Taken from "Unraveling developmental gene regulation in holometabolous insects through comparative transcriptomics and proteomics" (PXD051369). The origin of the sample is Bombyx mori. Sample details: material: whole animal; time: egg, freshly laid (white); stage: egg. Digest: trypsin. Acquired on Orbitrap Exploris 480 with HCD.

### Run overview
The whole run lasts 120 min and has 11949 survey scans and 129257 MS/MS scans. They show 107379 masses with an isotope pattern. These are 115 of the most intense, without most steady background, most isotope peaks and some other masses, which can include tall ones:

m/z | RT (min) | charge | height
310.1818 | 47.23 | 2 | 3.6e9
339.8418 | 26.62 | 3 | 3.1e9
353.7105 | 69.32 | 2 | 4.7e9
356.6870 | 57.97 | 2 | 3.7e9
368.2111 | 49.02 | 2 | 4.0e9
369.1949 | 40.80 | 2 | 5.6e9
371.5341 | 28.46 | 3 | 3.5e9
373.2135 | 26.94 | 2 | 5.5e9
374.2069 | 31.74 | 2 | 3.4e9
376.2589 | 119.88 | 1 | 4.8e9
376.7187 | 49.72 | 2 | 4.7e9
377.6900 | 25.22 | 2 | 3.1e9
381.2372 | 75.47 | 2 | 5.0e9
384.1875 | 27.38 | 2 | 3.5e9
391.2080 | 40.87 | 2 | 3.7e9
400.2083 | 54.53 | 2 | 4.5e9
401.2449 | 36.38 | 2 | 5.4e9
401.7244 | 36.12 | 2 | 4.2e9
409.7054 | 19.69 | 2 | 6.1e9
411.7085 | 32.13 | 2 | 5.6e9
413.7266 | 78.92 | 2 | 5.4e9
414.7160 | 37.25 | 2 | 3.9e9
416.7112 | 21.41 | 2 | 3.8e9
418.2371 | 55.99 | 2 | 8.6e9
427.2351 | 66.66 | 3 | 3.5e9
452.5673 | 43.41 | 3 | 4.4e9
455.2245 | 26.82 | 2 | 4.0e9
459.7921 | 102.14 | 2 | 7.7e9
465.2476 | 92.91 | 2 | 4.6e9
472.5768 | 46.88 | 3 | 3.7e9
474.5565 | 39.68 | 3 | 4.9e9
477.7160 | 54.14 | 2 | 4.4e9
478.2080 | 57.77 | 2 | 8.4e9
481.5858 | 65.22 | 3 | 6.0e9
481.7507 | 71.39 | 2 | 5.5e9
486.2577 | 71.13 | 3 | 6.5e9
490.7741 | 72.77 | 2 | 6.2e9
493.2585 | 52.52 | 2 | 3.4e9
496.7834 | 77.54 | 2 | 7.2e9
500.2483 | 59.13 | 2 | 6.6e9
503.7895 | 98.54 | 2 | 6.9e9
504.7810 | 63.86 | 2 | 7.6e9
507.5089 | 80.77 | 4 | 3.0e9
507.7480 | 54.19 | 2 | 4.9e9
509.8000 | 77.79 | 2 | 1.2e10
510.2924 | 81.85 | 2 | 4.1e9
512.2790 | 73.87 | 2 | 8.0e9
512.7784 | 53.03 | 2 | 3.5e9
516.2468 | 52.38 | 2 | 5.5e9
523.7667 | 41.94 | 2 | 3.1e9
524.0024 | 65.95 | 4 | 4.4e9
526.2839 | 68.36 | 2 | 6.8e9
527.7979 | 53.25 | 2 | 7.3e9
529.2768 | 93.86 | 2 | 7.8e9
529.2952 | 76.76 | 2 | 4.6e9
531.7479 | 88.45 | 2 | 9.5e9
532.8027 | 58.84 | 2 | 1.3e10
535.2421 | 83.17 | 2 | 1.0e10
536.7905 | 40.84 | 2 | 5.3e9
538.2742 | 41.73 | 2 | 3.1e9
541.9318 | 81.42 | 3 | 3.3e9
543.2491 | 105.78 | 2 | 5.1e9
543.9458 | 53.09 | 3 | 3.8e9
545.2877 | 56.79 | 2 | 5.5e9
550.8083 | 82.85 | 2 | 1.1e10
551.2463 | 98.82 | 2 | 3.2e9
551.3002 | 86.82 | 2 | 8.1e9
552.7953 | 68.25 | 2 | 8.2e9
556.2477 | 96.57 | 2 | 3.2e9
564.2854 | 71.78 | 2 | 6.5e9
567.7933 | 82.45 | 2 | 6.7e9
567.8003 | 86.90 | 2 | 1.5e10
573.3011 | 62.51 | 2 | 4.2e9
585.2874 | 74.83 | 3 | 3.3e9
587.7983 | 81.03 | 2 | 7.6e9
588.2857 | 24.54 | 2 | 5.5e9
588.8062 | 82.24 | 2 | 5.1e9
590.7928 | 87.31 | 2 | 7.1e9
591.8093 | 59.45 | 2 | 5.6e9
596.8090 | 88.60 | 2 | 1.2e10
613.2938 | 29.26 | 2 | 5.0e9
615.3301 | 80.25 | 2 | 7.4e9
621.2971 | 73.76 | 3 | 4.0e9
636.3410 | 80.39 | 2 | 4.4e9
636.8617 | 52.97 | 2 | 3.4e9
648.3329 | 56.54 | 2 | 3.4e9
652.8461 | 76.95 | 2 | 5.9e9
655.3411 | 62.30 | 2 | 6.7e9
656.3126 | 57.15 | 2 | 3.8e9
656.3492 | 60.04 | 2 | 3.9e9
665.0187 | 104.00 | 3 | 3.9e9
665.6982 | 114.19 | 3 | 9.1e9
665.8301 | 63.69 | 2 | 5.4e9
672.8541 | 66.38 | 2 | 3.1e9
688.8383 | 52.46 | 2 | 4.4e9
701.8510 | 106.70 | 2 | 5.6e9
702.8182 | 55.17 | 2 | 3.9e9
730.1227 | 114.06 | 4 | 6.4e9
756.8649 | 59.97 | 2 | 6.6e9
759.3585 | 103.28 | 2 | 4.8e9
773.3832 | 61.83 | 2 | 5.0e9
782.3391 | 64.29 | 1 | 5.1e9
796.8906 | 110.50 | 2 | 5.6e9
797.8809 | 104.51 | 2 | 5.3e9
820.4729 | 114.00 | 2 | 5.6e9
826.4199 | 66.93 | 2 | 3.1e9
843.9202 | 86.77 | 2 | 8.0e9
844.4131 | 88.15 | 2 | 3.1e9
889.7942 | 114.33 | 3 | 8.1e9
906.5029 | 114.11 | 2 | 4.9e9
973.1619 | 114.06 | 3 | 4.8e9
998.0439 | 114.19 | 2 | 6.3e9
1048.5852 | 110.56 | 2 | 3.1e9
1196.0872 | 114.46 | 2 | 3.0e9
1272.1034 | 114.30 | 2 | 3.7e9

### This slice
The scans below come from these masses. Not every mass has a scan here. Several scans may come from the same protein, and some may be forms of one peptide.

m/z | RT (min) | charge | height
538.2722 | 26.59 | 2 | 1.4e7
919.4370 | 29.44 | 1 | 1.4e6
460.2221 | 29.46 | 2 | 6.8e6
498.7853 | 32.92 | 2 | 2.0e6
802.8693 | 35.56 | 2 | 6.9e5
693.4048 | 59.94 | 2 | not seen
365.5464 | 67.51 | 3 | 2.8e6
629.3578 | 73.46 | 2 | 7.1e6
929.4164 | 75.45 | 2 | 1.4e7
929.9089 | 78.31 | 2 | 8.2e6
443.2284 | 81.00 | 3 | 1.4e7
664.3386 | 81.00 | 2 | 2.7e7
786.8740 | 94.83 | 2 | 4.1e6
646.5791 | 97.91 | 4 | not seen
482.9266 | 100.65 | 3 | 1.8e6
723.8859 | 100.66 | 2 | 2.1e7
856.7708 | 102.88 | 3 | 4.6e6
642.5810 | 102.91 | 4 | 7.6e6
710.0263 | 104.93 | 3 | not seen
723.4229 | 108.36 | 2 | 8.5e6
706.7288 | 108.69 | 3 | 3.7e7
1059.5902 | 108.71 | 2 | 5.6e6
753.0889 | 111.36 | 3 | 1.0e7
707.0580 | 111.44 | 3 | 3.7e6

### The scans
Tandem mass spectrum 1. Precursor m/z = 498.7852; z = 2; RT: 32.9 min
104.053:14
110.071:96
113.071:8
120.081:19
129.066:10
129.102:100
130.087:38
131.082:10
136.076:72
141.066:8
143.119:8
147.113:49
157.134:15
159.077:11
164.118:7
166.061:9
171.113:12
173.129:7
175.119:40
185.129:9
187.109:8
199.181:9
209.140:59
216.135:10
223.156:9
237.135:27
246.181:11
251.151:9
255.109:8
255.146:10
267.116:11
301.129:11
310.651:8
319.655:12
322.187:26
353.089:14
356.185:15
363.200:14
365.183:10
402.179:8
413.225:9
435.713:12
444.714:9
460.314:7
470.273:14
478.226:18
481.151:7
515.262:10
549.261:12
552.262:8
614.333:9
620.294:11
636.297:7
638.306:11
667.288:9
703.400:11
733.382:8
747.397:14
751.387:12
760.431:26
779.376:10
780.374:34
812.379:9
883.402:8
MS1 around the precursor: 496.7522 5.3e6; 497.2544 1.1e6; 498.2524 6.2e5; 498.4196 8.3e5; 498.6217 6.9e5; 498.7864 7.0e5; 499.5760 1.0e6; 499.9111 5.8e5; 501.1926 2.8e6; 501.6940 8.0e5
Labelled peaks: y1 +K 147.113, y2 +V 246.181, y4 +TL 460.314, y6 +HY 760.431, b2 +HV 237.135, b5 +HYT 638.306, b5(2+) 319.655, b6 +L 751.387, y1-H2O 129.102, y1-NH3 130.087, b3-H2O 356.185, b5-H2O 620.294, b5-H2O(2+) 310.651, b6-H2O 733.382, a2 209.140, HY internal 301.129, HYT internal 402.179, HYTL internal 515.262, imm H 110.071, imm Y 136.076
Matches:
- HVHYTLVK (99%)
Likely interfering peptide: DRVVYGGNSADSTR, 3+, precursor 499.57. Ions: y1 175.119, y3 363.200, b4 470.273, y4 478.226, y5 549.261, y6 636.297

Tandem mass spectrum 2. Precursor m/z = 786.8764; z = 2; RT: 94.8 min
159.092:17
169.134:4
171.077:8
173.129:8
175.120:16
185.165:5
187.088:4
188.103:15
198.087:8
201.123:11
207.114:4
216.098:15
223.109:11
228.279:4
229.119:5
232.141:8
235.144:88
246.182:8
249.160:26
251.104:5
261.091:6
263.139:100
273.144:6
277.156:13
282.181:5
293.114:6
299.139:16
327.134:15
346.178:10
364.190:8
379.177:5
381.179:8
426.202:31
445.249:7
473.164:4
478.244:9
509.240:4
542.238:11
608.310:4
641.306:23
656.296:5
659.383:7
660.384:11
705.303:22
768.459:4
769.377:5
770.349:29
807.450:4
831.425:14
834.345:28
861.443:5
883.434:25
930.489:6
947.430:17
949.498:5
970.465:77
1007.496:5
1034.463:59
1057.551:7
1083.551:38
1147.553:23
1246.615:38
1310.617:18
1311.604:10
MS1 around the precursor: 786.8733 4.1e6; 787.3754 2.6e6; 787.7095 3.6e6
Labelled peaks: y1 +R 175.120, y2 +G 232.141, y3 +M[+15.9949] 379.177, y4 +Y 542.238, y5 +Y 705.303, y6 +E 834.345, y7 +L 947.430, y8 +S 1034.463, y9 +L 1147.553, y10 +Y 1310.617, b2 +VY 263.139, b3 +Y 426.202, y4-CH4SO 478.244, y5-CH4SO 641.306, y6-CH4SO 770.349, y7-CH4SO 883.434, y8-CH4SO 970.465, y9-CH4SO 1083.551, y10-CH4SO 1246.615, b5-H2O 608.310, a2 235.144, LS-CO internal 173.129, LS internal 201.123, YL-CO internal 249.160, YL internal 277.156, EY internal 293.114, YY-CO internal 299.139, YY internal 327.134, YLS-H2O internal 346.178, YLS internal 364.190
Matches:
- VYYLSLEYYM[+15.9949]GR (99%)

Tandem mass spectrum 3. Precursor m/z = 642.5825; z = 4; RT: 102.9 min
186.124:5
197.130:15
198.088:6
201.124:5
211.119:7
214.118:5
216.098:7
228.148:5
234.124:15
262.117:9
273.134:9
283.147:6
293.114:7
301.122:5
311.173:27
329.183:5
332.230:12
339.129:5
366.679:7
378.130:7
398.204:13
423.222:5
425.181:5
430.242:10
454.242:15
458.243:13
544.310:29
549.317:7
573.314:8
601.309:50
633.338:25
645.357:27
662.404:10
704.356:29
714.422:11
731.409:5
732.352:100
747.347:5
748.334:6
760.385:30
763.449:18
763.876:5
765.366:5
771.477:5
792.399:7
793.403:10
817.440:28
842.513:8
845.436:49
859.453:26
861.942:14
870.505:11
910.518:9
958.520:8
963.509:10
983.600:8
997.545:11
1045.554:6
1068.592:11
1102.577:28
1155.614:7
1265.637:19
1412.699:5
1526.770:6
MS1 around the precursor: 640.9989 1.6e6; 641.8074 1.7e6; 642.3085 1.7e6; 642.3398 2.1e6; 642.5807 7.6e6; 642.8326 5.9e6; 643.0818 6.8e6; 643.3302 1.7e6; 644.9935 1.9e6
Labelled peaks: y3 +GKK 332.230, y5 +PD 544.310, y6 +T 645.357, y7 +D 760.385, y8 +V 859.453, y9 +V 958.520, y10 +S 1045.554, y11 +G 1102.577, y12 +Y 1265.637, y13 +F 1412.699, y14(2+) +N 763.876, y16(2+) +PV 861.942, b2 +AR 228.148, b4 +PE 454.242, b5 +F 601.309, b6 +M 732.352, b6(2+) 366.679, b7 +L 845.436, b7(2+) 423.222, b2-NH3 211.119, a5 573.314, a6 704.356, a7 817.440, GK internal 186.124, PV internal 197.130, VN internal 214.118, NF-CO internal 234.124, NF internal 262.117, PVN internal 311.173, PDGK internal 398.204, NFY internal 425.181, PVNF internal 458.243
Matches:
- ARPEFMLPVNFYGSVVDTPDGKK (99%)
Likely interfering peptide: QSASFTLNLFR, 2+, precursor 642.34. Ions: b2 216.098, y4 549.317, y5 662.404, y6 763.449, y7 910.518, y8 997.545, y9 1068.592, y10 1155.614

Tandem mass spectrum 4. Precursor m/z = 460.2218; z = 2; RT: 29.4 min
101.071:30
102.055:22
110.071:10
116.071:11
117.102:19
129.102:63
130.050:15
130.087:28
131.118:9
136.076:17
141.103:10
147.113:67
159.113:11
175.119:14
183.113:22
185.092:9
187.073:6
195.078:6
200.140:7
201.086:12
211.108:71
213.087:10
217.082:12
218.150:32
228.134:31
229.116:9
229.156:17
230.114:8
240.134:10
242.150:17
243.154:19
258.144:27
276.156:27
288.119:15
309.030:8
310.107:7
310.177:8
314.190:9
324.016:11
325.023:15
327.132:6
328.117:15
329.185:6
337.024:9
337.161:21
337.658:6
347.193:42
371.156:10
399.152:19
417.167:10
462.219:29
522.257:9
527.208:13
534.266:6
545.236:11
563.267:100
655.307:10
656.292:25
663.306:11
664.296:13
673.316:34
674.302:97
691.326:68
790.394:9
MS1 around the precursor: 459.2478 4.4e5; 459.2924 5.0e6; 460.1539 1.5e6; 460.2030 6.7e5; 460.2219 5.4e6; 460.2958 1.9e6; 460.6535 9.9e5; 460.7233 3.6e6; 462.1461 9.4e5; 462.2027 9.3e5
Labelled peaks: y1 +K 147.113, y2 +E 276.156, y3 +A 347.193, y4 +D 462.219, y5 +T 563.267, y6 +Q 691.326, y7 +V 790.394, b1 +[+42.0106]-S 130.050, b2 +V 229.116, y1-H2O 129.102, y1-NH3 130.087, y2-H2O 258.144, y6-H2O 673.316, y6-NH3 674.302, y6-H2O(2+) 337.161, b2-H2O 211.108, a1 102.055, a3 329.185, DA internal 187.073, VQ-CO internal 200.140, AE internal 201.086, TD internal 217.082, VQ internal 228.134, QT internal 230.114, TDA internal 288.119, imm Q 101.071
Matches:
- [+42.0106]-SVQTDAEK (99%)

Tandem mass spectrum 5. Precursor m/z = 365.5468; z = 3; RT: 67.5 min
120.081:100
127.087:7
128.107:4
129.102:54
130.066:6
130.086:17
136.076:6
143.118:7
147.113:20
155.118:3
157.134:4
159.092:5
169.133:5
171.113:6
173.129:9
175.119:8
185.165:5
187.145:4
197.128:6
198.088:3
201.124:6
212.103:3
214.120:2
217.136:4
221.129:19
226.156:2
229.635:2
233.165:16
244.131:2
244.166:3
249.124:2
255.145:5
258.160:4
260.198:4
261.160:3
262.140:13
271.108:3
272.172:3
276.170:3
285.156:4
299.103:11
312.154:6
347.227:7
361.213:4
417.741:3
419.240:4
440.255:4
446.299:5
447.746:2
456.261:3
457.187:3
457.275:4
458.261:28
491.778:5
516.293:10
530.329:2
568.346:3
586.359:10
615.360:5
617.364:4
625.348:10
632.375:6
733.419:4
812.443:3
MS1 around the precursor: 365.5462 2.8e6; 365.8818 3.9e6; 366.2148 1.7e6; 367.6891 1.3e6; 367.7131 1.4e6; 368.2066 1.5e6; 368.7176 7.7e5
Labelled peaks: y1 +K 147.113, y2 +D 262.140, y3 +V 361.213, y4 +P 458.261, y4(2+) 229.635, y5 +K 586.359, y6 +F 733.419, y7(2+) +T 417.741, b2 +FL 261.160, y1-H2O 129.102, y1-NH3 130.086, y2-H2O 244.131, y4-H2O 440.255, y5-H2O 568.346, a2 233.165, PV-CO internal 169.133, PV internal 197.128, TF-CO internal 221.129, KP internal 226.156, TF internal 249.124, FK internal 276.170, PVD internal 312.154, imm F 120.081
Matches:
- FLTFKPVDK (99%)

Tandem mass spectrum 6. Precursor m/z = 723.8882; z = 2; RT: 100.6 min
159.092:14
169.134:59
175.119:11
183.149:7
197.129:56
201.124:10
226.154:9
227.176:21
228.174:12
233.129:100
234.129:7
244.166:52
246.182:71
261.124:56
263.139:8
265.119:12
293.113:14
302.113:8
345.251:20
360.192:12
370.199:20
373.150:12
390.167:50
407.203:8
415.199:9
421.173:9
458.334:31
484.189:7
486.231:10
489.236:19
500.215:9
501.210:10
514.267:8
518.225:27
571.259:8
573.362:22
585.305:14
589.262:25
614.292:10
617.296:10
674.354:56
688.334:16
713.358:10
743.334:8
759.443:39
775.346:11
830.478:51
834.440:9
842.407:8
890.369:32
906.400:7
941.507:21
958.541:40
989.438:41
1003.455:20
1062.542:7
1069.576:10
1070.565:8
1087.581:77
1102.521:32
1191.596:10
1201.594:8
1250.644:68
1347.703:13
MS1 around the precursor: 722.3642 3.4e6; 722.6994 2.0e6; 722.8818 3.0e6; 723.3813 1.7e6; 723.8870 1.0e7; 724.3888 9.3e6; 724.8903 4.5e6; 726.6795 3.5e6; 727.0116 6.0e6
Labelled peaks: y2 +VK 246.182, y3 +V 345.251, y4 +L 458.334, y5 +D 573.362, y6 +W 759.443, y7 +A 830.478, y8 +Q 958.541, y9 +E 1087.581, y10 +Y 1250.644, y11 +P 1347.703, y11(2+) 674.354, b2 +VP 197.129, b3 +Y 360.192, b4 +E 489.236, b5 +Q 617.296, b6 +A 688.334, b8 +WD 989.438, b9 +L 1102.521, b10 +V 1201.594, y8-NH3 941.507, y9-H2O 1069.576, a2 169.134, PY-CO internal 233.129, PY internal 261.124, YE-CO internal 265.119, YE internal 293.113, WD internal 302.113, AWD internal 373.150, PYE internal 390.167, WDL internal 415.199, YEQ internal 421.173, QAWD internal 501.210, WDLV internal 514.267, PYEQ internal 518.225, PYEQA internal 589.262, PYEQAW internal 775.346, imm W 159.092
Matches:
- VPYEQAWDLVVK (99%)

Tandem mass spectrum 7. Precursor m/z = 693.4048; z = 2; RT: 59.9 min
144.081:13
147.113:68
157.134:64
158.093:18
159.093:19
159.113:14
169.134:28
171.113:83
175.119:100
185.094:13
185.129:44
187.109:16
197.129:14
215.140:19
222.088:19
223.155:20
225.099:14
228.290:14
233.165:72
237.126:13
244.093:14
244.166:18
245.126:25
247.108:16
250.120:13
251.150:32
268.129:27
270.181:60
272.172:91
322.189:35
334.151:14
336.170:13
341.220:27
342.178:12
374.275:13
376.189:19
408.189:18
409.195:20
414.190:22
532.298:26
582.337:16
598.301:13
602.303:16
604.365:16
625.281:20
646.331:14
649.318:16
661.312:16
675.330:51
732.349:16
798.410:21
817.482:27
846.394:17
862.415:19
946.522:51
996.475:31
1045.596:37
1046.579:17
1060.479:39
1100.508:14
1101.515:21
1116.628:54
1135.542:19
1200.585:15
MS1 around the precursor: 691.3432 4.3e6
Labelled peaks: y1 +K 147.113, y3 +VK 374.275, y5 +TE 604.365, y7 +NV 817.482, y8 +E 946.522, y9 +V 1045.596, y10 +A 1116.628, b2 +GI 171.113, b3 +V 270.181, b4 +A 341.220
Matches:
- GIVAVENVTEVKK (99%)

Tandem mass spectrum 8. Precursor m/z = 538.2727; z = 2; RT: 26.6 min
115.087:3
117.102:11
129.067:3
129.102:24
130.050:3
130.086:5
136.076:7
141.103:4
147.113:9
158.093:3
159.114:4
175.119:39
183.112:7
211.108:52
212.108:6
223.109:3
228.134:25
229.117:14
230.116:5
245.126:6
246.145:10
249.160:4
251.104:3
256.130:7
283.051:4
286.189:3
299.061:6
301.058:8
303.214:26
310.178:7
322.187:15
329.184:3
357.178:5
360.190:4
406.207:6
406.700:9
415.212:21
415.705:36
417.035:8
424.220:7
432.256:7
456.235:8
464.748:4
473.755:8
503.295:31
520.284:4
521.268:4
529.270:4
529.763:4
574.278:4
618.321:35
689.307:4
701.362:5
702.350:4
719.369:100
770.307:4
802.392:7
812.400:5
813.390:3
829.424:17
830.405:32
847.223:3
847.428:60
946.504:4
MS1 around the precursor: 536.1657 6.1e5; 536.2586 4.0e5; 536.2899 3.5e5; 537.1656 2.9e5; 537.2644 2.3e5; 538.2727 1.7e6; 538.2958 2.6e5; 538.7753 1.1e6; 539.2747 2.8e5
Against scan 4, the neutral mass is about 156.10 Da heavier. Shared peaks include that scan's b1 and b2. Shifted by that mass: scan 4's y1 to 303.214 (y2 here), y2 to 432.256 (y3 here), y3 to 503.295 (y4 here), y4 to 618.321 (y5 here), y5 to 719.369 (y6 here).
Labelled peaks: y1 +R 175.119, y2 +K 303.214, y3 +E 432.256, y4 +A 503.295, y5 +D 618.321, y6 +T 719.369, y6(2+) 360.190, y7 +Q 847.428, y7(2+) 424.220, y8 +V 946.504, y8(2+) 473.755, b1 +[+42.0106]-S 130.050, b2 +V 229.117, b3 +Q 357.178, y1-NH3 158.093, y2-NH3 286.189, y6-H2O 701.362, y6-NH3 702.350, y7-H2O 829.424, y7-NH3 830.405, y7-H2O(2+) 415.212, y7-NH3(2+) 415.705, y8-H2O(2+) 464.748, b2-H2O 211.108, a3 329.184, p-H2O(2+) 529.270, p-NH3(2+) 529.763, VQ internal 228.134, QT internal 230.116
Matches:
- [+42.0106]-SVQTDAEKR (99%)

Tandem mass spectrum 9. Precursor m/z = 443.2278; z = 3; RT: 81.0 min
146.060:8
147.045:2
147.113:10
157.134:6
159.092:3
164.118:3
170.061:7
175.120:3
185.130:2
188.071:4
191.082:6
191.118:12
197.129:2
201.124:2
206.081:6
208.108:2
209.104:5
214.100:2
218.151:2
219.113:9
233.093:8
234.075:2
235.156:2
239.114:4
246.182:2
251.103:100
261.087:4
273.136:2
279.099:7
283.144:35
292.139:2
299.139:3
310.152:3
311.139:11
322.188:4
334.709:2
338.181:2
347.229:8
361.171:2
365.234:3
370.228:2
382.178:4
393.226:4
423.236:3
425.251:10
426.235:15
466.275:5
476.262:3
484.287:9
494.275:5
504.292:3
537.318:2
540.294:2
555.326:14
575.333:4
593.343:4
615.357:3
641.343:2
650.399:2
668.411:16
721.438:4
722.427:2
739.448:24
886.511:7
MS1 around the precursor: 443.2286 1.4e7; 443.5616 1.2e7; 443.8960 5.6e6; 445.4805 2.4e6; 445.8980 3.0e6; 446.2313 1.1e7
Labelled peaks: y1 +K 147.113, y2 +V 246.182, y3 +T 347.229, y4 +H 484.287, y5 +A 555.326, y6 +L 668.411, y6(2+) 334.709, y7 +A 739.448, y7(2+) 370.228, y8 +F 886.511, b2 +DY 279.099, y4-H2O 466.275, y5-H2O 537.318, y6-H2O 650.399, y7-H2O 721.438, y7-NH3 722.427, b2-H2O 261.087, a2 251.103, AL-CO internal 157.134, AL internal 185.130, FA-CO internal 191.118, TV internal 201.124, AH internal 209.104, FA internal 219.113, HT internal 239.114, YF-CO internal 283.144, AHT-H2O internal 292.139, AHT internal 310.152, YF internal 311.139, LAH internal 322.188, HTV internal 338.181, YFA internal 382.178, ALAH internal 393.226, LAHT internal 423.236
Matches:
- DYYFALAHTVK (99%)

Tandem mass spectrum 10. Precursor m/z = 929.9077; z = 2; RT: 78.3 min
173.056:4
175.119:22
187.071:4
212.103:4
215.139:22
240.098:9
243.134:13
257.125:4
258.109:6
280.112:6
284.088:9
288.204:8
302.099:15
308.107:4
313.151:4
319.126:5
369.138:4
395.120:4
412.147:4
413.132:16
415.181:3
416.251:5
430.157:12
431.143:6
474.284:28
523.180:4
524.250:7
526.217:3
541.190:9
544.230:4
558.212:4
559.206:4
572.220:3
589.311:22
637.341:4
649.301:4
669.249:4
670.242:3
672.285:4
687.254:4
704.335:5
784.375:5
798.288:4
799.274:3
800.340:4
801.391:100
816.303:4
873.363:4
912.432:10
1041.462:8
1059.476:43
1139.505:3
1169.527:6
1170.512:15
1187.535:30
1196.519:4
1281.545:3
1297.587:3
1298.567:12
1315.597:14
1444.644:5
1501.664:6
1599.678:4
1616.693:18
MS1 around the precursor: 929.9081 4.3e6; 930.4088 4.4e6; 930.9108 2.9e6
Labelled peaks: y1 +R 175.119, y2 +L 288.204, y3 +W 474.284, y4 +D 589.311, y5 +D 704.335, y6 +P 801.391, y8 +EE 1059.476, y9 +Q 1187.535, y10 +Q 1315.597, y11 +E 1444.644, y12 +G 1501.664, y13 +N[+0.9840] 1616.693, y14(2+) +E 873.363, b2 +IE 243.134, b4 +N[+0.9840]G 415.181, b5 +E 544.230, b6 +Q 672.285, b7 +Q 800.340, y7-H2O 912.432, y8-H2O 1041.462, y9-H2O 1169.527, y9-NH3 1170.512, y10-H2O 1297.587, y10-NH3 1298.567, y10-H2O(2+) 649.301, b5-H2O 526.217, a2 215.139, N[+0.9840]G internal 173.056, GE internal 187.071, EQ-H2O internal 240.098, QQ internal 257.125, EQ internal 258.109, EN[+0.9840]G-H2O internal 284.088, EN[+0.9840]G internal 302.099, N[+0.9840]GEQ internal 430.157, EN[+0.9840]GE internal 431.143
Matches:
- IEN[+0.9840]GEQQEEPDDWLR (99%)

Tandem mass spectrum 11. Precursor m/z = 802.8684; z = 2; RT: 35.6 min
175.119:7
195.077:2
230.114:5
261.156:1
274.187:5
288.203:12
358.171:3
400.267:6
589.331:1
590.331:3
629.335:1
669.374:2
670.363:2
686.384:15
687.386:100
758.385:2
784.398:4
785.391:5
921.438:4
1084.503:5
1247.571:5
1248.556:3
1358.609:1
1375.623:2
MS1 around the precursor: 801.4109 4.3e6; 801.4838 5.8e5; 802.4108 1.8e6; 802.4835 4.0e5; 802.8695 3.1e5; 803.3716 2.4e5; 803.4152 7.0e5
Labelled peaks: y1 +R 175.119, y3 +PK 400.267, y5 +ND 629.335, y6 +E 758.385, y7 +Y 921.438, y8 +Y 1084.503, y9 +Y 1247.571, y10 +Q 1375.623, b2 +TQ 230.114, b3 +Q 358.171, y10-NH3 1358.609
Matches:
- TQQYYYENDPKR (99%)

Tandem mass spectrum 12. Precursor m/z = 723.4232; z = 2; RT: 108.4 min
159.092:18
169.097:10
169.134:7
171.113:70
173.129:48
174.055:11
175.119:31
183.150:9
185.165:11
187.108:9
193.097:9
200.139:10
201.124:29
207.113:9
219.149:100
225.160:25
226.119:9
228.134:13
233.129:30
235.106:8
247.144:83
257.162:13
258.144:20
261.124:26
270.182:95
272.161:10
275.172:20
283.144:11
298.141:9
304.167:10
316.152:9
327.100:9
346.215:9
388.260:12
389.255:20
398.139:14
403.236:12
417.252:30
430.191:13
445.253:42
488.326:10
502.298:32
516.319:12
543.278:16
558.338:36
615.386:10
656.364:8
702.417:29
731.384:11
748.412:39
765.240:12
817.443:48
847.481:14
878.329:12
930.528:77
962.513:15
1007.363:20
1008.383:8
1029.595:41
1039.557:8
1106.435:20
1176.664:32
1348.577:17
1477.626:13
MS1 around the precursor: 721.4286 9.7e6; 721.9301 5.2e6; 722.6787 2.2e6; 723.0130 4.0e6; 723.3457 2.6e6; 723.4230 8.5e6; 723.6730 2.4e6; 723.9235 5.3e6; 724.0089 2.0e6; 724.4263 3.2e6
Labelled peaks: y2 +QK 275.172, y3 +I 388.260, y4 +N 502.298, y5 +I 615.386, y6 +S 702.417, y7 +D 817.443, y8 +I 930.528, y9 +V 1029.595, y10 +F 1176.664, b2 +GI 171.113, b3 +V 270.182, b4 +F 417.252, b5 +V 516.319, y2-H2O 257.162, y2-NH3 258.144, a4 389.255, a5 488.326, IDS-H2O internal 298.141, IDS internal 316.152, VFV internal 346.215, DSIN internal 430.191
Matches:
- GIVFVIDSINIQK (99%)

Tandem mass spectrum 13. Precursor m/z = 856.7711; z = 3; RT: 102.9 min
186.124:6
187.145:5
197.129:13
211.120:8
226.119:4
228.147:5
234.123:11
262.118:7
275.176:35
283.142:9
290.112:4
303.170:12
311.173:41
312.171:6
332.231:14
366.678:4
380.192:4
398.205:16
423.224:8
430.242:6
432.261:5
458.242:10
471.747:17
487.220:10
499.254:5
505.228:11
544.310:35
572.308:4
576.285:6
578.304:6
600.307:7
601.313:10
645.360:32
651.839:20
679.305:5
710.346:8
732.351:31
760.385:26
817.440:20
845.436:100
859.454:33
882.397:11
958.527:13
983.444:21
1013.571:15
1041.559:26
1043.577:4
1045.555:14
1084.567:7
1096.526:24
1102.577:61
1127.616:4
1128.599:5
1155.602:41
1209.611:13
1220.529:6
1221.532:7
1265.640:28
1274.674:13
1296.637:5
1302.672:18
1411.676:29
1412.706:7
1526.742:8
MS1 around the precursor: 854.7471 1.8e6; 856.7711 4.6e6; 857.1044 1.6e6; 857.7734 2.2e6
Labelled peaks: y3 +GKK 332.231, y5 +PD 544.310, y6 +T 645.360, y7 +D 760.385, y8 +V 859.454, y9 +V 958.527, y10 +S 1045.555, y11 +G 1102.577, y12 +Y 1265.640, y13 +F 1412.706, y14 +N 1526.742, b2 +AR 228.147, b5 +PEF 601.313, b6 +M 732.351, b6(2+) 366.678, b7 +L 845.436, b7(2+) 423.224, b8(2+) +P 471.747, b9 +V 1041.559, b10 +N 1155.602, b10(2+) 578.304, b11 +F 1302.672, b11(2+) 651.839, y11-H2O 1084.567, b2-NH3 211.120, a7 817.440, a11 1274.674, GK internal 186.124, PV internal 197.129, NF-CO internal 234.123, NF internal 262.118, PVN internal 311.173, PDGK internal 398.205, PVNF internal 458.242
Matches:
- ARPEFMLPVNFYGSVVDTPDGKK with an M+1 precursor (99%)

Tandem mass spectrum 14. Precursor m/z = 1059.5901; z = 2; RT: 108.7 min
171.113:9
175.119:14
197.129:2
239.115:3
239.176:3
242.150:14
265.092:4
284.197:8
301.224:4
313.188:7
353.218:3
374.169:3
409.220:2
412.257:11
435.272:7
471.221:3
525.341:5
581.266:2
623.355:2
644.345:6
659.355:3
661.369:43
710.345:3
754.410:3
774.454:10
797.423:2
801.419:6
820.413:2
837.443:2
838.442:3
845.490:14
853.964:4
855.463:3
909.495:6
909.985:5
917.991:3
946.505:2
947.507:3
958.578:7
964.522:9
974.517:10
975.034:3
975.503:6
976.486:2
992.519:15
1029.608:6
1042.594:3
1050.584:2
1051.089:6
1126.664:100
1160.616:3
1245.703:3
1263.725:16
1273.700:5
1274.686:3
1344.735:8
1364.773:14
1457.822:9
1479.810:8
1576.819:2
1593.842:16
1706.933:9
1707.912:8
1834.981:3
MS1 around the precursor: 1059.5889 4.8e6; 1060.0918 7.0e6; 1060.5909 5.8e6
Labelled peaks: y1 +R 175.119, y3 +FL 435.272, y5 +PE 661.369, y6 +I 774.454, y7 +A 845.490, y8 +L 958.578, y9 +A 1029.608, y10 +P 1126.664, y11 +H 1263.725, y12 +T 1364.773, y13 +D 1479.810, y14 +N 1593.842, y14(2+) 797.423, y15 +L 1706.933, y15(2+) 853.964, y16 +Q 1834.981, y16(2+) 917.991, b2 +VA 171.113, b3 +I 284.197, b4 +Q 412.257, b5 +L 525.341, b7 +ND 754.410, b8 +T 855.463, b9 +H 992.519, b11 +PA 1160.616, b12 +L 1273.700, b13 +A 1344.735, b14 +I 1457.822, y5-NH3 644.345, y11-H2O 1245.703, y11-H2O(2+) 623.355, y14-NH3 1576.819, y16-NH3(2+) 909.495, b8-H2O 837.443, b8-NH3 838.442, b9-NH3 975.503, a9 964.522, p-H2O(2+) 1050.584, p-NH3(2+) 1051.089, TH internal 239.115, IQ internal 242.150, AIQ internal 313.188, PALA internal 353.218, PEF internal 374.169, QLND internal 471.221
Matches:
- VAIQLNDTHPALAIPEFLR (99%)

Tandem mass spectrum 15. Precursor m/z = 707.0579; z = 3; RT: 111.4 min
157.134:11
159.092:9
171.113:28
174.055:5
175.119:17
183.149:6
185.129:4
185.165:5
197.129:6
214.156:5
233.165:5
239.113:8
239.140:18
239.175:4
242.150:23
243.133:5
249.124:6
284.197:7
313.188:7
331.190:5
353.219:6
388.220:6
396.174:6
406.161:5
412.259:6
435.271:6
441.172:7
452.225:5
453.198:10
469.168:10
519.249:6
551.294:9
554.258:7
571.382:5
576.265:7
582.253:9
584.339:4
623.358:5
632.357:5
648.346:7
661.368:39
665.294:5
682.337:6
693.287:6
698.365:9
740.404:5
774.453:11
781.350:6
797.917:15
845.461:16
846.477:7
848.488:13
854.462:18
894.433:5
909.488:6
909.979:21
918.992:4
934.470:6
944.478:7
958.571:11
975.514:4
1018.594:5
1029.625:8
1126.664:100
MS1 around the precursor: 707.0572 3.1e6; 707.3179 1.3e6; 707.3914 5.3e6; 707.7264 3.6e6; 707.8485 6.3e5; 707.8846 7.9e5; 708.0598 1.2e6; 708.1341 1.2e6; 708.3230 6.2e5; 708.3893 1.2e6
Compared with scan 14, this peptide measures about 0.99 Da heavier. The peaks in common include that scan's b4, y1, y3, y5, y6, y8, y9 and y10. Moved by the same mass, divided by the ion's charge: that scan's y14(2+) to 797.917, y15(2+) to 854.462.
Labelled peaks: y1 +R 175.119, y3 +FL 435.271, y5 +PE 661.368, y5(2+) 331.190, y6 +I 774.453, y8 +LA 958.571, y9 +A 1029.625, y10 +P 1126.664, y11(2+) +H 632.357, y13(2+) +DT 740.404, y14(2+) +N[+0.9840] 797.917, y15(2+) +L 854.462, b2 +VA 171.113, b3 +I 284.197, b4 +Q 412.259, y11-H2O(2+) 623.358, y15-H2O(2+) 845.461, y16-H2O(2+) 909.488, y16-NH3(2+) 909.979, AI-CO internal 157.134, AI internal 185.129, IQ-CO internal 214.156, TH internal 239.113, IQ internal 242.150, AIQ internal 313.188, PALA internal 353.219, N[+0.9840]DTH internal 469.168
Matches:
- VAIQLN[+0.9840]DTHPALAIPEFLR (98%)

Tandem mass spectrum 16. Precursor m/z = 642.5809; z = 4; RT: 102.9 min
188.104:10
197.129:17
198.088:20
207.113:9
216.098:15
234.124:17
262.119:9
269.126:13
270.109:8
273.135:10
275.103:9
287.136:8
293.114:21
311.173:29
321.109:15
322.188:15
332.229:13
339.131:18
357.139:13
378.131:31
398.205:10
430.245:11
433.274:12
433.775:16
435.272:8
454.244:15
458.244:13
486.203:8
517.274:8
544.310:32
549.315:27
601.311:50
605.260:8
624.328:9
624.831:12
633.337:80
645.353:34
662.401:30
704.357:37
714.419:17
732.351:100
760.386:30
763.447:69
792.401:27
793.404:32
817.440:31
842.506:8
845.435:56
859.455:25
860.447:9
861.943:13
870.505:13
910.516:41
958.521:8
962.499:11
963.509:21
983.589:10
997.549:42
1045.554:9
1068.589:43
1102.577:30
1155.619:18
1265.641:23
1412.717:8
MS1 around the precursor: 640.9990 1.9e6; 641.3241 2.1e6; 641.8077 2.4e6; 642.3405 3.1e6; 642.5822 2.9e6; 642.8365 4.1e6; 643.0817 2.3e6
Same precursor as scan 3 and at about the same time. Recurring here: that scan's y7, y8, y9, y10, y11, y12, y13 and y16(2+).
Labelled peaks: y3 +GKK 332.229, y5 +PD 544.310, y6 +T 645.353, y7 +D 760.386, y8 +V 859.455, y9 +V 958.521, y10 +S 1045.554, y11 +G 1102.577, y12 +Y 1265.641, y13 +F 1412.717, y16(2+) +PVN 861.943, b4 454.244, b5 +F 601.311, b6 +M 732.351, b7 +L 845.435, a6 704.357, a7 817.440, PDG internal 270.109, PVN internal 311.173, PDGK internal 398.205, PVNF internal 458.244
Matches:
- ARPEFMLPVNFYGSVVDTPDGKK (99%)
Likely interfering peptide: QSASFTLNLFR, 2+, precursor 642.34. Ions: b2 216.098, b3 287.136, y2 322.188, y3 435.272, y4 549.315, y5 662.401, y6 763.447, y7 910.516, b9 962.499, y8 997.549, y9 1068.589, y10 1155.619

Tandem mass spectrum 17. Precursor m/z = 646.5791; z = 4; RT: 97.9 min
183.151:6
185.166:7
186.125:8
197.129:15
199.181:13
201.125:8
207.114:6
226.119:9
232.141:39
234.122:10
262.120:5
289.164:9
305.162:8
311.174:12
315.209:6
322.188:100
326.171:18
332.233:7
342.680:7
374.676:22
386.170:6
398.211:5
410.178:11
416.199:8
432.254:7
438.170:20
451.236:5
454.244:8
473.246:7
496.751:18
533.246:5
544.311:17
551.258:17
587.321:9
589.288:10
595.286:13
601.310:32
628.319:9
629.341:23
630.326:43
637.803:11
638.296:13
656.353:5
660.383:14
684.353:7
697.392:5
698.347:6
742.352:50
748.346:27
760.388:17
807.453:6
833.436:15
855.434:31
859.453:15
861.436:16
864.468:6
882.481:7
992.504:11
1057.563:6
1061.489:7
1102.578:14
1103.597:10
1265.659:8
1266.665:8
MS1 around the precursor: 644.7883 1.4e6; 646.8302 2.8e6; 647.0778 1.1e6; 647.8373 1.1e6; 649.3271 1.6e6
Relative to scan 3, the neutral mass is about 15.99 Da heavier. Recurring here: that scan's b4, b5, y3, y5, y7, y8, y11 and y12. Moved by the same mass, divided by the ion's charge: scan 3's b6 to 748.346, b6(2+) to 374.676, b7 to 861.436.
Labelled peaks: y3 +GKK 332.233, y5 +PD 544.311, y7 +DT 760.388, y8 +V 859.453, y11 +GSV 1102.578, y12 +Y 1265.659, b4 454.244, b5 +F 601.310, b6 +M[+15.9949] 748.346, b6(2+) 374.676, b7 +L 861.436, b9 +PV 1057.563, y3-NH3 315.209, y6-NH3 628.319, y13-NH3(2+) 698.347, b6-CH4SO 684.353, a7 833.436, PVN internal 311.174, y12 iso1 1266.665
Matches:
- ARPEFM[+15.9949]LPVNFYGSVVDTPDGKK (99%)

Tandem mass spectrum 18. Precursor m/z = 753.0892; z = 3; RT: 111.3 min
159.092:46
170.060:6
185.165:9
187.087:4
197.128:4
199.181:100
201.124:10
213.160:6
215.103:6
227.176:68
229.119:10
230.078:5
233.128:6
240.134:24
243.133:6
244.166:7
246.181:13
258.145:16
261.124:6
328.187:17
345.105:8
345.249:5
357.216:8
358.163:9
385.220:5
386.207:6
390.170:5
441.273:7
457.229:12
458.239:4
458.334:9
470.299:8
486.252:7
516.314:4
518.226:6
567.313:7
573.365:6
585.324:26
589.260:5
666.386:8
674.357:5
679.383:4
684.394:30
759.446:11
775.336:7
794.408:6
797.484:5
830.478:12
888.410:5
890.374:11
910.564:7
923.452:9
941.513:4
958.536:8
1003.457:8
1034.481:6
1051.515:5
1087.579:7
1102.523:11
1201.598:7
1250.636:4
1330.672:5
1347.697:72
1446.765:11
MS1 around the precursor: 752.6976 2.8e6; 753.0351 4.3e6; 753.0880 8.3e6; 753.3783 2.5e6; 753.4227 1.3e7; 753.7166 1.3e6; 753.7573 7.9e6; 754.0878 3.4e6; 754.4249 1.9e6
Against scan 6, this peptide measures about 810.48 Da heavier. Shared peaks include that scan's y5, y6, y7, y8, y9, y10, y11 and y11(2+).
Labelled peaks: y2 +VK 246.181, y3 +V 345.249, y4 +L 458.334, y5 +D 573.365, y6 +W 759.446, y7 +A 830.478, y8 +Q 958.536, y9 +E 1087.579, y10 +Y 1250.636, y11 +P 1347.697, y11(2+) 674.357, y12 +V 1446.765, b2 +IL 227.176, b4 +VD 441.273, b8 910.564, y8-NH3 941.513, y11-NH3 1330.672, a2 199.181, LV-CO internal 185.165, VP internal 197.128, DI-CO internal 201.124, LV internal 213.160, VD internal 215.103, DI internal 229.119, PY-CO internal 233.128, EK-H2O internal 240.134, IE internal 243.133, EK internal 258.145, PY internal 261.124, LVD internal 328.187, EKV internal 357.216, DIE internal 358.163, VDIE internal 457.229, IEKV internal 470.299, PYEQ internal 518.226, PYEQA internal 589.260, PYEQAW internal 775.336, imm W 159.092
Matches:
- ILVDIEKVPYEQAWDLVVK (99%)
Likely interfering peptide: YGDNELLTLWQEDYLQQK, 3+, precursor 752.70. Ions: y4 516.314, y5 679.383, y6 794.408, y7 923.452

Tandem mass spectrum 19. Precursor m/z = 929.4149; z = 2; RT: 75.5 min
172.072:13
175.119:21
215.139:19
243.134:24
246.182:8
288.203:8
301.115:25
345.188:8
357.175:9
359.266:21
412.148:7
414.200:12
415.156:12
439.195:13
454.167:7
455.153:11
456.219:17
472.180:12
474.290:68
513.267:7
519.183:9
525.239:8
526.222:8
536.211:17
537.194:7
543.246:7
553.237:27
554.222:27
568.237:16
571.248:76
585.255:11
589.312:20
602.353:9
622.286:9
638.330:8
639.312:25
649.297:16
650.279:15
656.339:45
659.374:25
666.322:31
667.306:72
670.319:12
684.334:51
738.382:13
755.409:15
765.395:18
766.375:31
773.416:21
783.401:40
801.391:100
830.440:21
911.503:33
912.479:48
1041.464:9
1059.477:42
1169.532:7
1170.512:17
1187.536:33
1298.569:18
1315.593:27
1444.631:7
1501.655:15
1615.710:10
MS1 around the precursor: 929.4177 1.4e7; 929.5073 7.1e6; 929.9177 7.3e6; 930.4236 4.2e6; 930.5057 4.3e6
Against scan 10, the neutral mass is about 0.99 Da lighter. Shared peaks include scan 10's y2, y4, y6, y8, y9, y10, y11 and y12. Moved by the same mass: that scan's b4 to 414.200, b5 to 543.246, y13 to 1615.710.
Labelled peaks: y1 +R 175.119, y2 +L 288.203, y4 +DW 589.312, y6 +PD 801.391, y8 +EE 1059.477, y9 +Q 1187.536, y10 +Q 1315.593, y11 +E 1444.631, y12 +G 1501.655, y13 +N 1615.710, b2 +IE 243.134, b3 +N 357.175, b4 +G 414.200, b5 +E 543.246, y8-H2O 1041.464, y9-H2O 1169.532, y9-NH3 1170.512, y10-NH3 1298.569, y10-H2O(2+) 649.297, a2 215.139, ENG internal 301.115
Matches:
- IENGEQQEEPDDWLR (99%)

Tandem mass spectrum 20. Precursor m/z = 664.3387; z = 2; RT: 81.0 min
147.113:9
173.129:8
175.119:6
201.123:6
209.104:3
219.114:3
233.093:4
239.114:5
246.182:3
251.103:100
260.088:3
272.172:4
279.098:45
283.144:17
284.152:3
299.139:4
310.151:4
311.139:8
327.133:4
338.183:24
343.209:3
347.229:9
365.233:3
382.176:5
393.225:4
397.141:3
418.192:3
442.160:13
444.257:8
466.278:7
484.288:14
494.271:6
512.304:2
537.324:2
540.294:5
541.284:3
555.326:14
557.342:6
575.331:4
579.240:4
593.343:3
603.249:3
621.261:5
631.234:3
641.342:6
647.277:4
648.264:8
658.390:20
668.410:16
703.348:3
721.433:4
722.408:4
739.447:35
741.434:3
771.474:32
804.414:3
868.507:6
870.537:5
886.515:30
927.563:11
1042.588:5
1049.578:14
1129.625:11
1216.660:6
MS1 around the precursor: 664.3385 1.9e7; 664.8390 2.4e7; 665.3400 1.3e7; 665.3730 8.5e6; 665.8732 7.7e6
Same neutral mass as scan 9, at another charge and at about the same time. Recurring here: that scan's y1, y2, y3, y4, y5, y6, y7 and y8.
Labelled peaks: y1 +K 147.113, y2 +V 246.182, y3 +T 347.229, y4 +H 484.288, y5 +A 555.326, y6 +L 668.410, y7 +A 739.447, y8 +F 886.515, y9 +Y 1049.578, b2 +DY 279.098, b3 +Y 442.160, y4-H2O 466.278, y7-H2O 721.433, y8-H2O 868.507, a2 251.103, TV-CO internal 173.129, TV internal 201.123, AH internal 209.104, FA internal 219.114, HT internal 239.114, YF-CO internal 283.144, YY-CO internal 299.139, AHT internal 310.151, YF internal 311.139, YY internal 327.133, HTV internal 338.183, YFA internal 382.176, ALAH internal 393.225
Matches:
- DYYFALAHTVK (99%)

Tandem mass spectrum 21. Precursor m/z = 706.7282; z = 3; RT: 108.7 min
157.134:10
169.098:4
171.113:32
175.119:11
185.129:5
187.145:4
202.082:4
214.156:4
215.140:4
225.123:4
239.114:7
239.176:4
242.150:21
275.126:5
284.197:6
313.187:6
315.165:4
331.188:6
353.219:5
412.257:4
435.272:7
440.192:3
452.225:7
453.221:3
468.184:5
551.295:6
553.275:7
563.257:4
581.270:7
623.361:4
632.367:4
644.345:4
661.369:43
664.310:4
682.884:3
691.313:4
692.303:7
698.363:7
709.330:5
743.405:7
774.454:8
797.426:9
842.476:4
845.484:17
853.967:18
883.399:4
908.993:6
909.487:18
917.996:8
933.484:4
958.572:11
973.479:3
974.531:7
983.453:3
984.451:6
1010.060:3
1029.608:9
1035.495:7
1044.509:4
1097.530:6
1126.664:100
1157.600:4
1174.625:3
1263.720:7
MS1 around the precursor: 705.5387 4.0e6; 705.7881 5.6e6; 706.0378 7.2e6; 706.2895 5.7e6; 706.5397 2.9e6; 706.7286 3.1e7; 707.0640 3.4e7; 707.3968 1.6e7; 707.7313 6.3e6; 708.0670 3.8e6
The same neutral mass as scan 14, in a different charge state and at about the same time. The peaks in common include that scan's y7, y8, y9, y10, y11, y14(2+), y15(2+) and y16(2+).
Labelled peaks: y1 +R 175.119, y3 +FL 435.272, y5 +PE 661.369, y5(2+) 331.188, y6 +I 774.454, y7 +A 845.484, y8 +L 958.572, y9 +A 1029.608, y10 +P 1126.664, y11 +H 1263.720, y11(2+) 632.367, y12(2+) +T 682.884, y14(2+) +ND 797.426, y15(2+) +L 853.967, y16(2+) +Q 917.996, y17(2+) +I 974.531, y18(2+) +A 1010.060, b2 +VA 171.113, b3 +I 284.197, b4 +Q 412.257, y5-NH3 644.345, y11-H2O(2+) 623.361, y16-H2O(2+) 908.993, y16-NH3(2+) 909.487, AI-CO internal 157.134, PA internal 169.098, AI internal 185.129, IQ-CO internal 214.156, TH internal 239.114, IQ internal 242.150, AIQ internal 313.187, PALA internal 353.219, NDTH internal 468.184
Matches:
- VAIQLNDTHPALAIPEFLR (99%)

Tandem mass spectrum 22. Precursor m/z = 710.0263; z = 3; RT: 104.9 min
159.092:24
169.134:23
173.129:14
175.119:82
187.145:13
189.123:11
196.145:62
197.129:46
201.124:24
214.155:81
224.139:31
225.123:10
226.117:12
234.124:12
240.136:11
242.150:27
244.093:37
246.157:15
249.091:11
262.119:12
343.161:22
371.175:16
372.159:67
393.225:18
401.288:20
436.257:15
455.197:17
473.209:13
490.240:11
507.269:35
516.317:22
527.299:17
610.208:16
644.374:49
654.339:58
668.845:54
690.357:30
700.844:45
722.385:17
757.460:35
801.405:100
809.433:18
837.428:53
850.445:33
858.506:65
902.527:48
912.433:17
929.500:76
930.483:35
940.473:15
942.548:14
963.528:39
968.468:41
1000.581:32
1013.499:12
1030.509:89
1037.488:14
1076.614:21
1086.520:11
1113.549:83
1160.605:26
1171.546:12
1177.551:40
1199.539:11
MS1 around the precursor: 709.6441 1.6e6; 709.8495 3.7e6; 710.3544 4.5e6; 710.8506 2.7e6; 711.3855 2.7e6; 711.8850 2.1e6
Labelled peaks: y1 +R 175.119, y3 +II 401.288, y4 +D 516.317, y5 +Q 644.374, y6 +L 757.460, y7 +T 858.506, y9 +AA 1000.581, y10 +C[+57.0215] 1160.605, y13(2+) +YFM 801.405, b4 527.299, b5 +Y 690.357, b6 +F 837.428, b7 +M 968.468, b9 +C[+57.0215]A 1199.539, b15-NH3(2+) 912.433, a6 809.433, a7 940.473, a9 1171.546
Matches:
- LRQEYFMC[+57.0215]AATLQDIIR (98%)
Likely interfering peptide: QIM[+15.9949]TQFFNFAR, 2+, precursor 709.85. Ions: b2 242.150, y2 246.157, y3 393.225, y4 507.269, y5 654.339, y8 1030.509, y9 1177.551

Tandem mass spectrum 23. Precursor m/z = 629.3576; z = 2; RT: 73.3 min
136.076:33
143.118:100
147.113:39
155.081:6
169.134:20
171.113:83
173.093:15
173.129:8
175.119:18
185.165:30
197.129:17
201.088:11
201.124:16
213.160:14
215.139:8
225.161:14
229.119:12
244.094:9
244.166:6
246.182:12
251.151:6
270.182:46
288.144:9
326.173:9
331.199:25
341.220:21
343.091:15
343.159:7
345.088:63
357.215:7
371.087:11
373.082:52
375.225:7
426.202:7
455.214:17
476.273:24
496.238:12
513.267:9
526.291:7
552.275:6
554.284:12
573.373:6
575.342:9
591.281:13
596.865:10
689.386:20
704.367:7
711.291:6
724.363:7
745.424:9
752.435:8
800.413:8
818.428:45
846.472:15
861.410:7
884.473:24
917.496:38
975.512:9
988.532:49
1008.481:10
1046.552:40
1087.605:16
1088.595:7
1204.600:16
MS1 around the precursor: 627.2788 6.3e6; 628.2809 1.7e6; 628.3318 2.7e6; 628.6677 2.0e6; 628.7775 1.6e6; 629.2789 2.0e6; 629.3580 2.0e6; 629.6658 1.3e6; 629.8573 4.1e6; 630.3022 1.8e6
Compared with scan 7, this peptide measures about 128.09 Da lighter. The peaks in common include scan 7's b2, b3, b4 and y1. Shifted by that mass: that scan's y3 to 246.182 (y2 here), y5 to 476.273 (y4 here), y7 to 689.386 (y6 here), y8 to 818.428 (y7 here), y9 to 917.496 (y8 here).
Labelled peaks: y1 +K 147.113, y2 +V 246.182, y3 +E 375.225, y4 +T 476.273, y5 +V 575.342, y6 +N 689.386, y7 +E 818.428, y8 +V 917.496, y9 +A 988.532, y10 +V 1087.605, b2 +GI 171.113, b3 +V 270.182, b4 +A 341.220, y3-H2O 357.215, y7-H2O 800.413, a2 143.118, VT-CO internal 173.129, IV-CO internal 185.165, VT internal 201.124, IV internal 213.160, VE internal 229.119, EN internal 244.094
Matches:
- GIVAVENVTEVK (99%)

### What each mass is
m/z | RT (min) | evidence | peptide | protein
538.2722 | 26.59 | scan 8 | [+42.0106]-SVQTDAEKR | Alpha-1,4 glucan phosphorylase (B2CMB5)
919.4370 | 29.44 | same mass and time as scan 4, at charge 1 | [+42.0106]-SVQTDAEK | Alpha-1,4 glucan phosphorylase (B2CMB5)
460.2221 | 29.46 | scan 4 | [+42.0106]-SVQTDAEK | Alpha-1,4 glucan phosphorylase (B2CMB5)
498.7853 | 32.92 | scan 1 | HVHYTLVK | Alpha-1,4 glucan phosphorylase (B2CMB5)
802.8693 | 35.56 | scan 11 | TQQYYYENDPKR | Alpha-1,4 glucan phosphorylase (B2CMB5)
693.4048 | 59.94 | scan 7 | GIVAVENVTEVKK | Alpha-1,4 glucan phosphorylase (B2CMB5)
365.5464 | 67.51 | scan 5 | FLTFKPVDK | BmMal2
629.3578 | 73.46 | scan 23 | GIVAVENVTEVK | Alpha-1,4 glucan phosphorylase (B2CMB5)
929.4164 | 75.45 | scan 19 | IENGEQQEEPDDWLR | Alpha-1,4 glucan phosphorylase (B2CMB5)
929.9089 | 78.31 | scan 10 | IEN[+0.9840]GEQQEEPDDWLR | Alpha-1,4 glucan phosphorylase (B2CMB5)
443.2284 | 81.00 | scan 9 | DYYFALAHTVK | Alpha-1,4 glucan phosphorylase (B2CMB5)
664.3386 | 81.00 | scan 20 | DYYFALAHTVK | Alpha-1,4 glucan phosphorylase (B2CMB5)
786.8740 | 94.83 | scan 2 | VYYLSLEYYM[+15.9949]GR | Alpha-1,4 glucan phosphorylase (B2CMB5)
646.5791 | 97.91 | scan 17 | ARPEFM[+15.9949]LPVNFYGSVVDTPDGKK | Alpha-1,4 glucan phosphorylase (B2CMB5)
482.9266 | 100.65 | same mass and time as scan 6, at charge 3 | VPYEQAWDLVVK | Alpha-1,4 glucan phosphorylase (B2CMB5)
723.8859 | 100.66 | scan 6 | VPYEQAWDLVVK | Alpha-1,4 glucan phosphorylase (B2CMB5)
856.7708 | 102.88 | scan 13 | ARPEFMLPVNFYGSVVDTPDGKK with an M+1 precursor | Alpha-1,4 glucan phosphorylase (B2CMB5)
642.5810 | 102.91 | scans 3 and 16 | ARPEFMLPVNFYGSVVDTPDGKK | Alpha-1,4 glucan phosphorylase (B2CMB5)
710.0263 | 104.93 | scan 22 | LRQEYFMC[+57.0215]AATLQDIIR | Alpha-1,4 glucan phosphorylase (B2CMB5)
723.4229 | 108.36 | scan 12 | GIVFVIDSINIQK | Signal recognition particle receptor subunit beta (Q0N2R6)
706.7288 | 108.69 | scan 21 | VAIQLNDTHPALAIPEFLR | Alpha-1,4 glucan phosphorylase (B2CMB5)
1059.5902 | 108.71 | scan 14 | VAIQLNDTHPALAIPEFLR | Alpha-1,4 glucan phosphorylase (B2CMB5)
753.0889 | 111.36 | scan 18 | ILVDIEKVPYEQAWDLVVK | Alpha-1,4 glucan phosphorylase (B2CMB5)
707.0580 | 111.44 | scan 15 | VAIQLN[+0.9840]DTHPALAIPEFLR | Alpha-1,4 glucan phosphorylase (B2CMB5)

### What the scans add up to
- Scans 1, 2, 3, 4, 6, 7, 8, 9, 10, 11, 13, 14, 15, 16, 17, 18, 19, 20, 21, 22 and 23: 14 peptides of Alpha-1,4 glucan phosphorylase (100144545, B2CMB5). These scans cover residues 2-10, 17-29, 34-41, 50-60, 70-93, 170-184, 192-214, 293-309 and 333-370 of its 841 residues.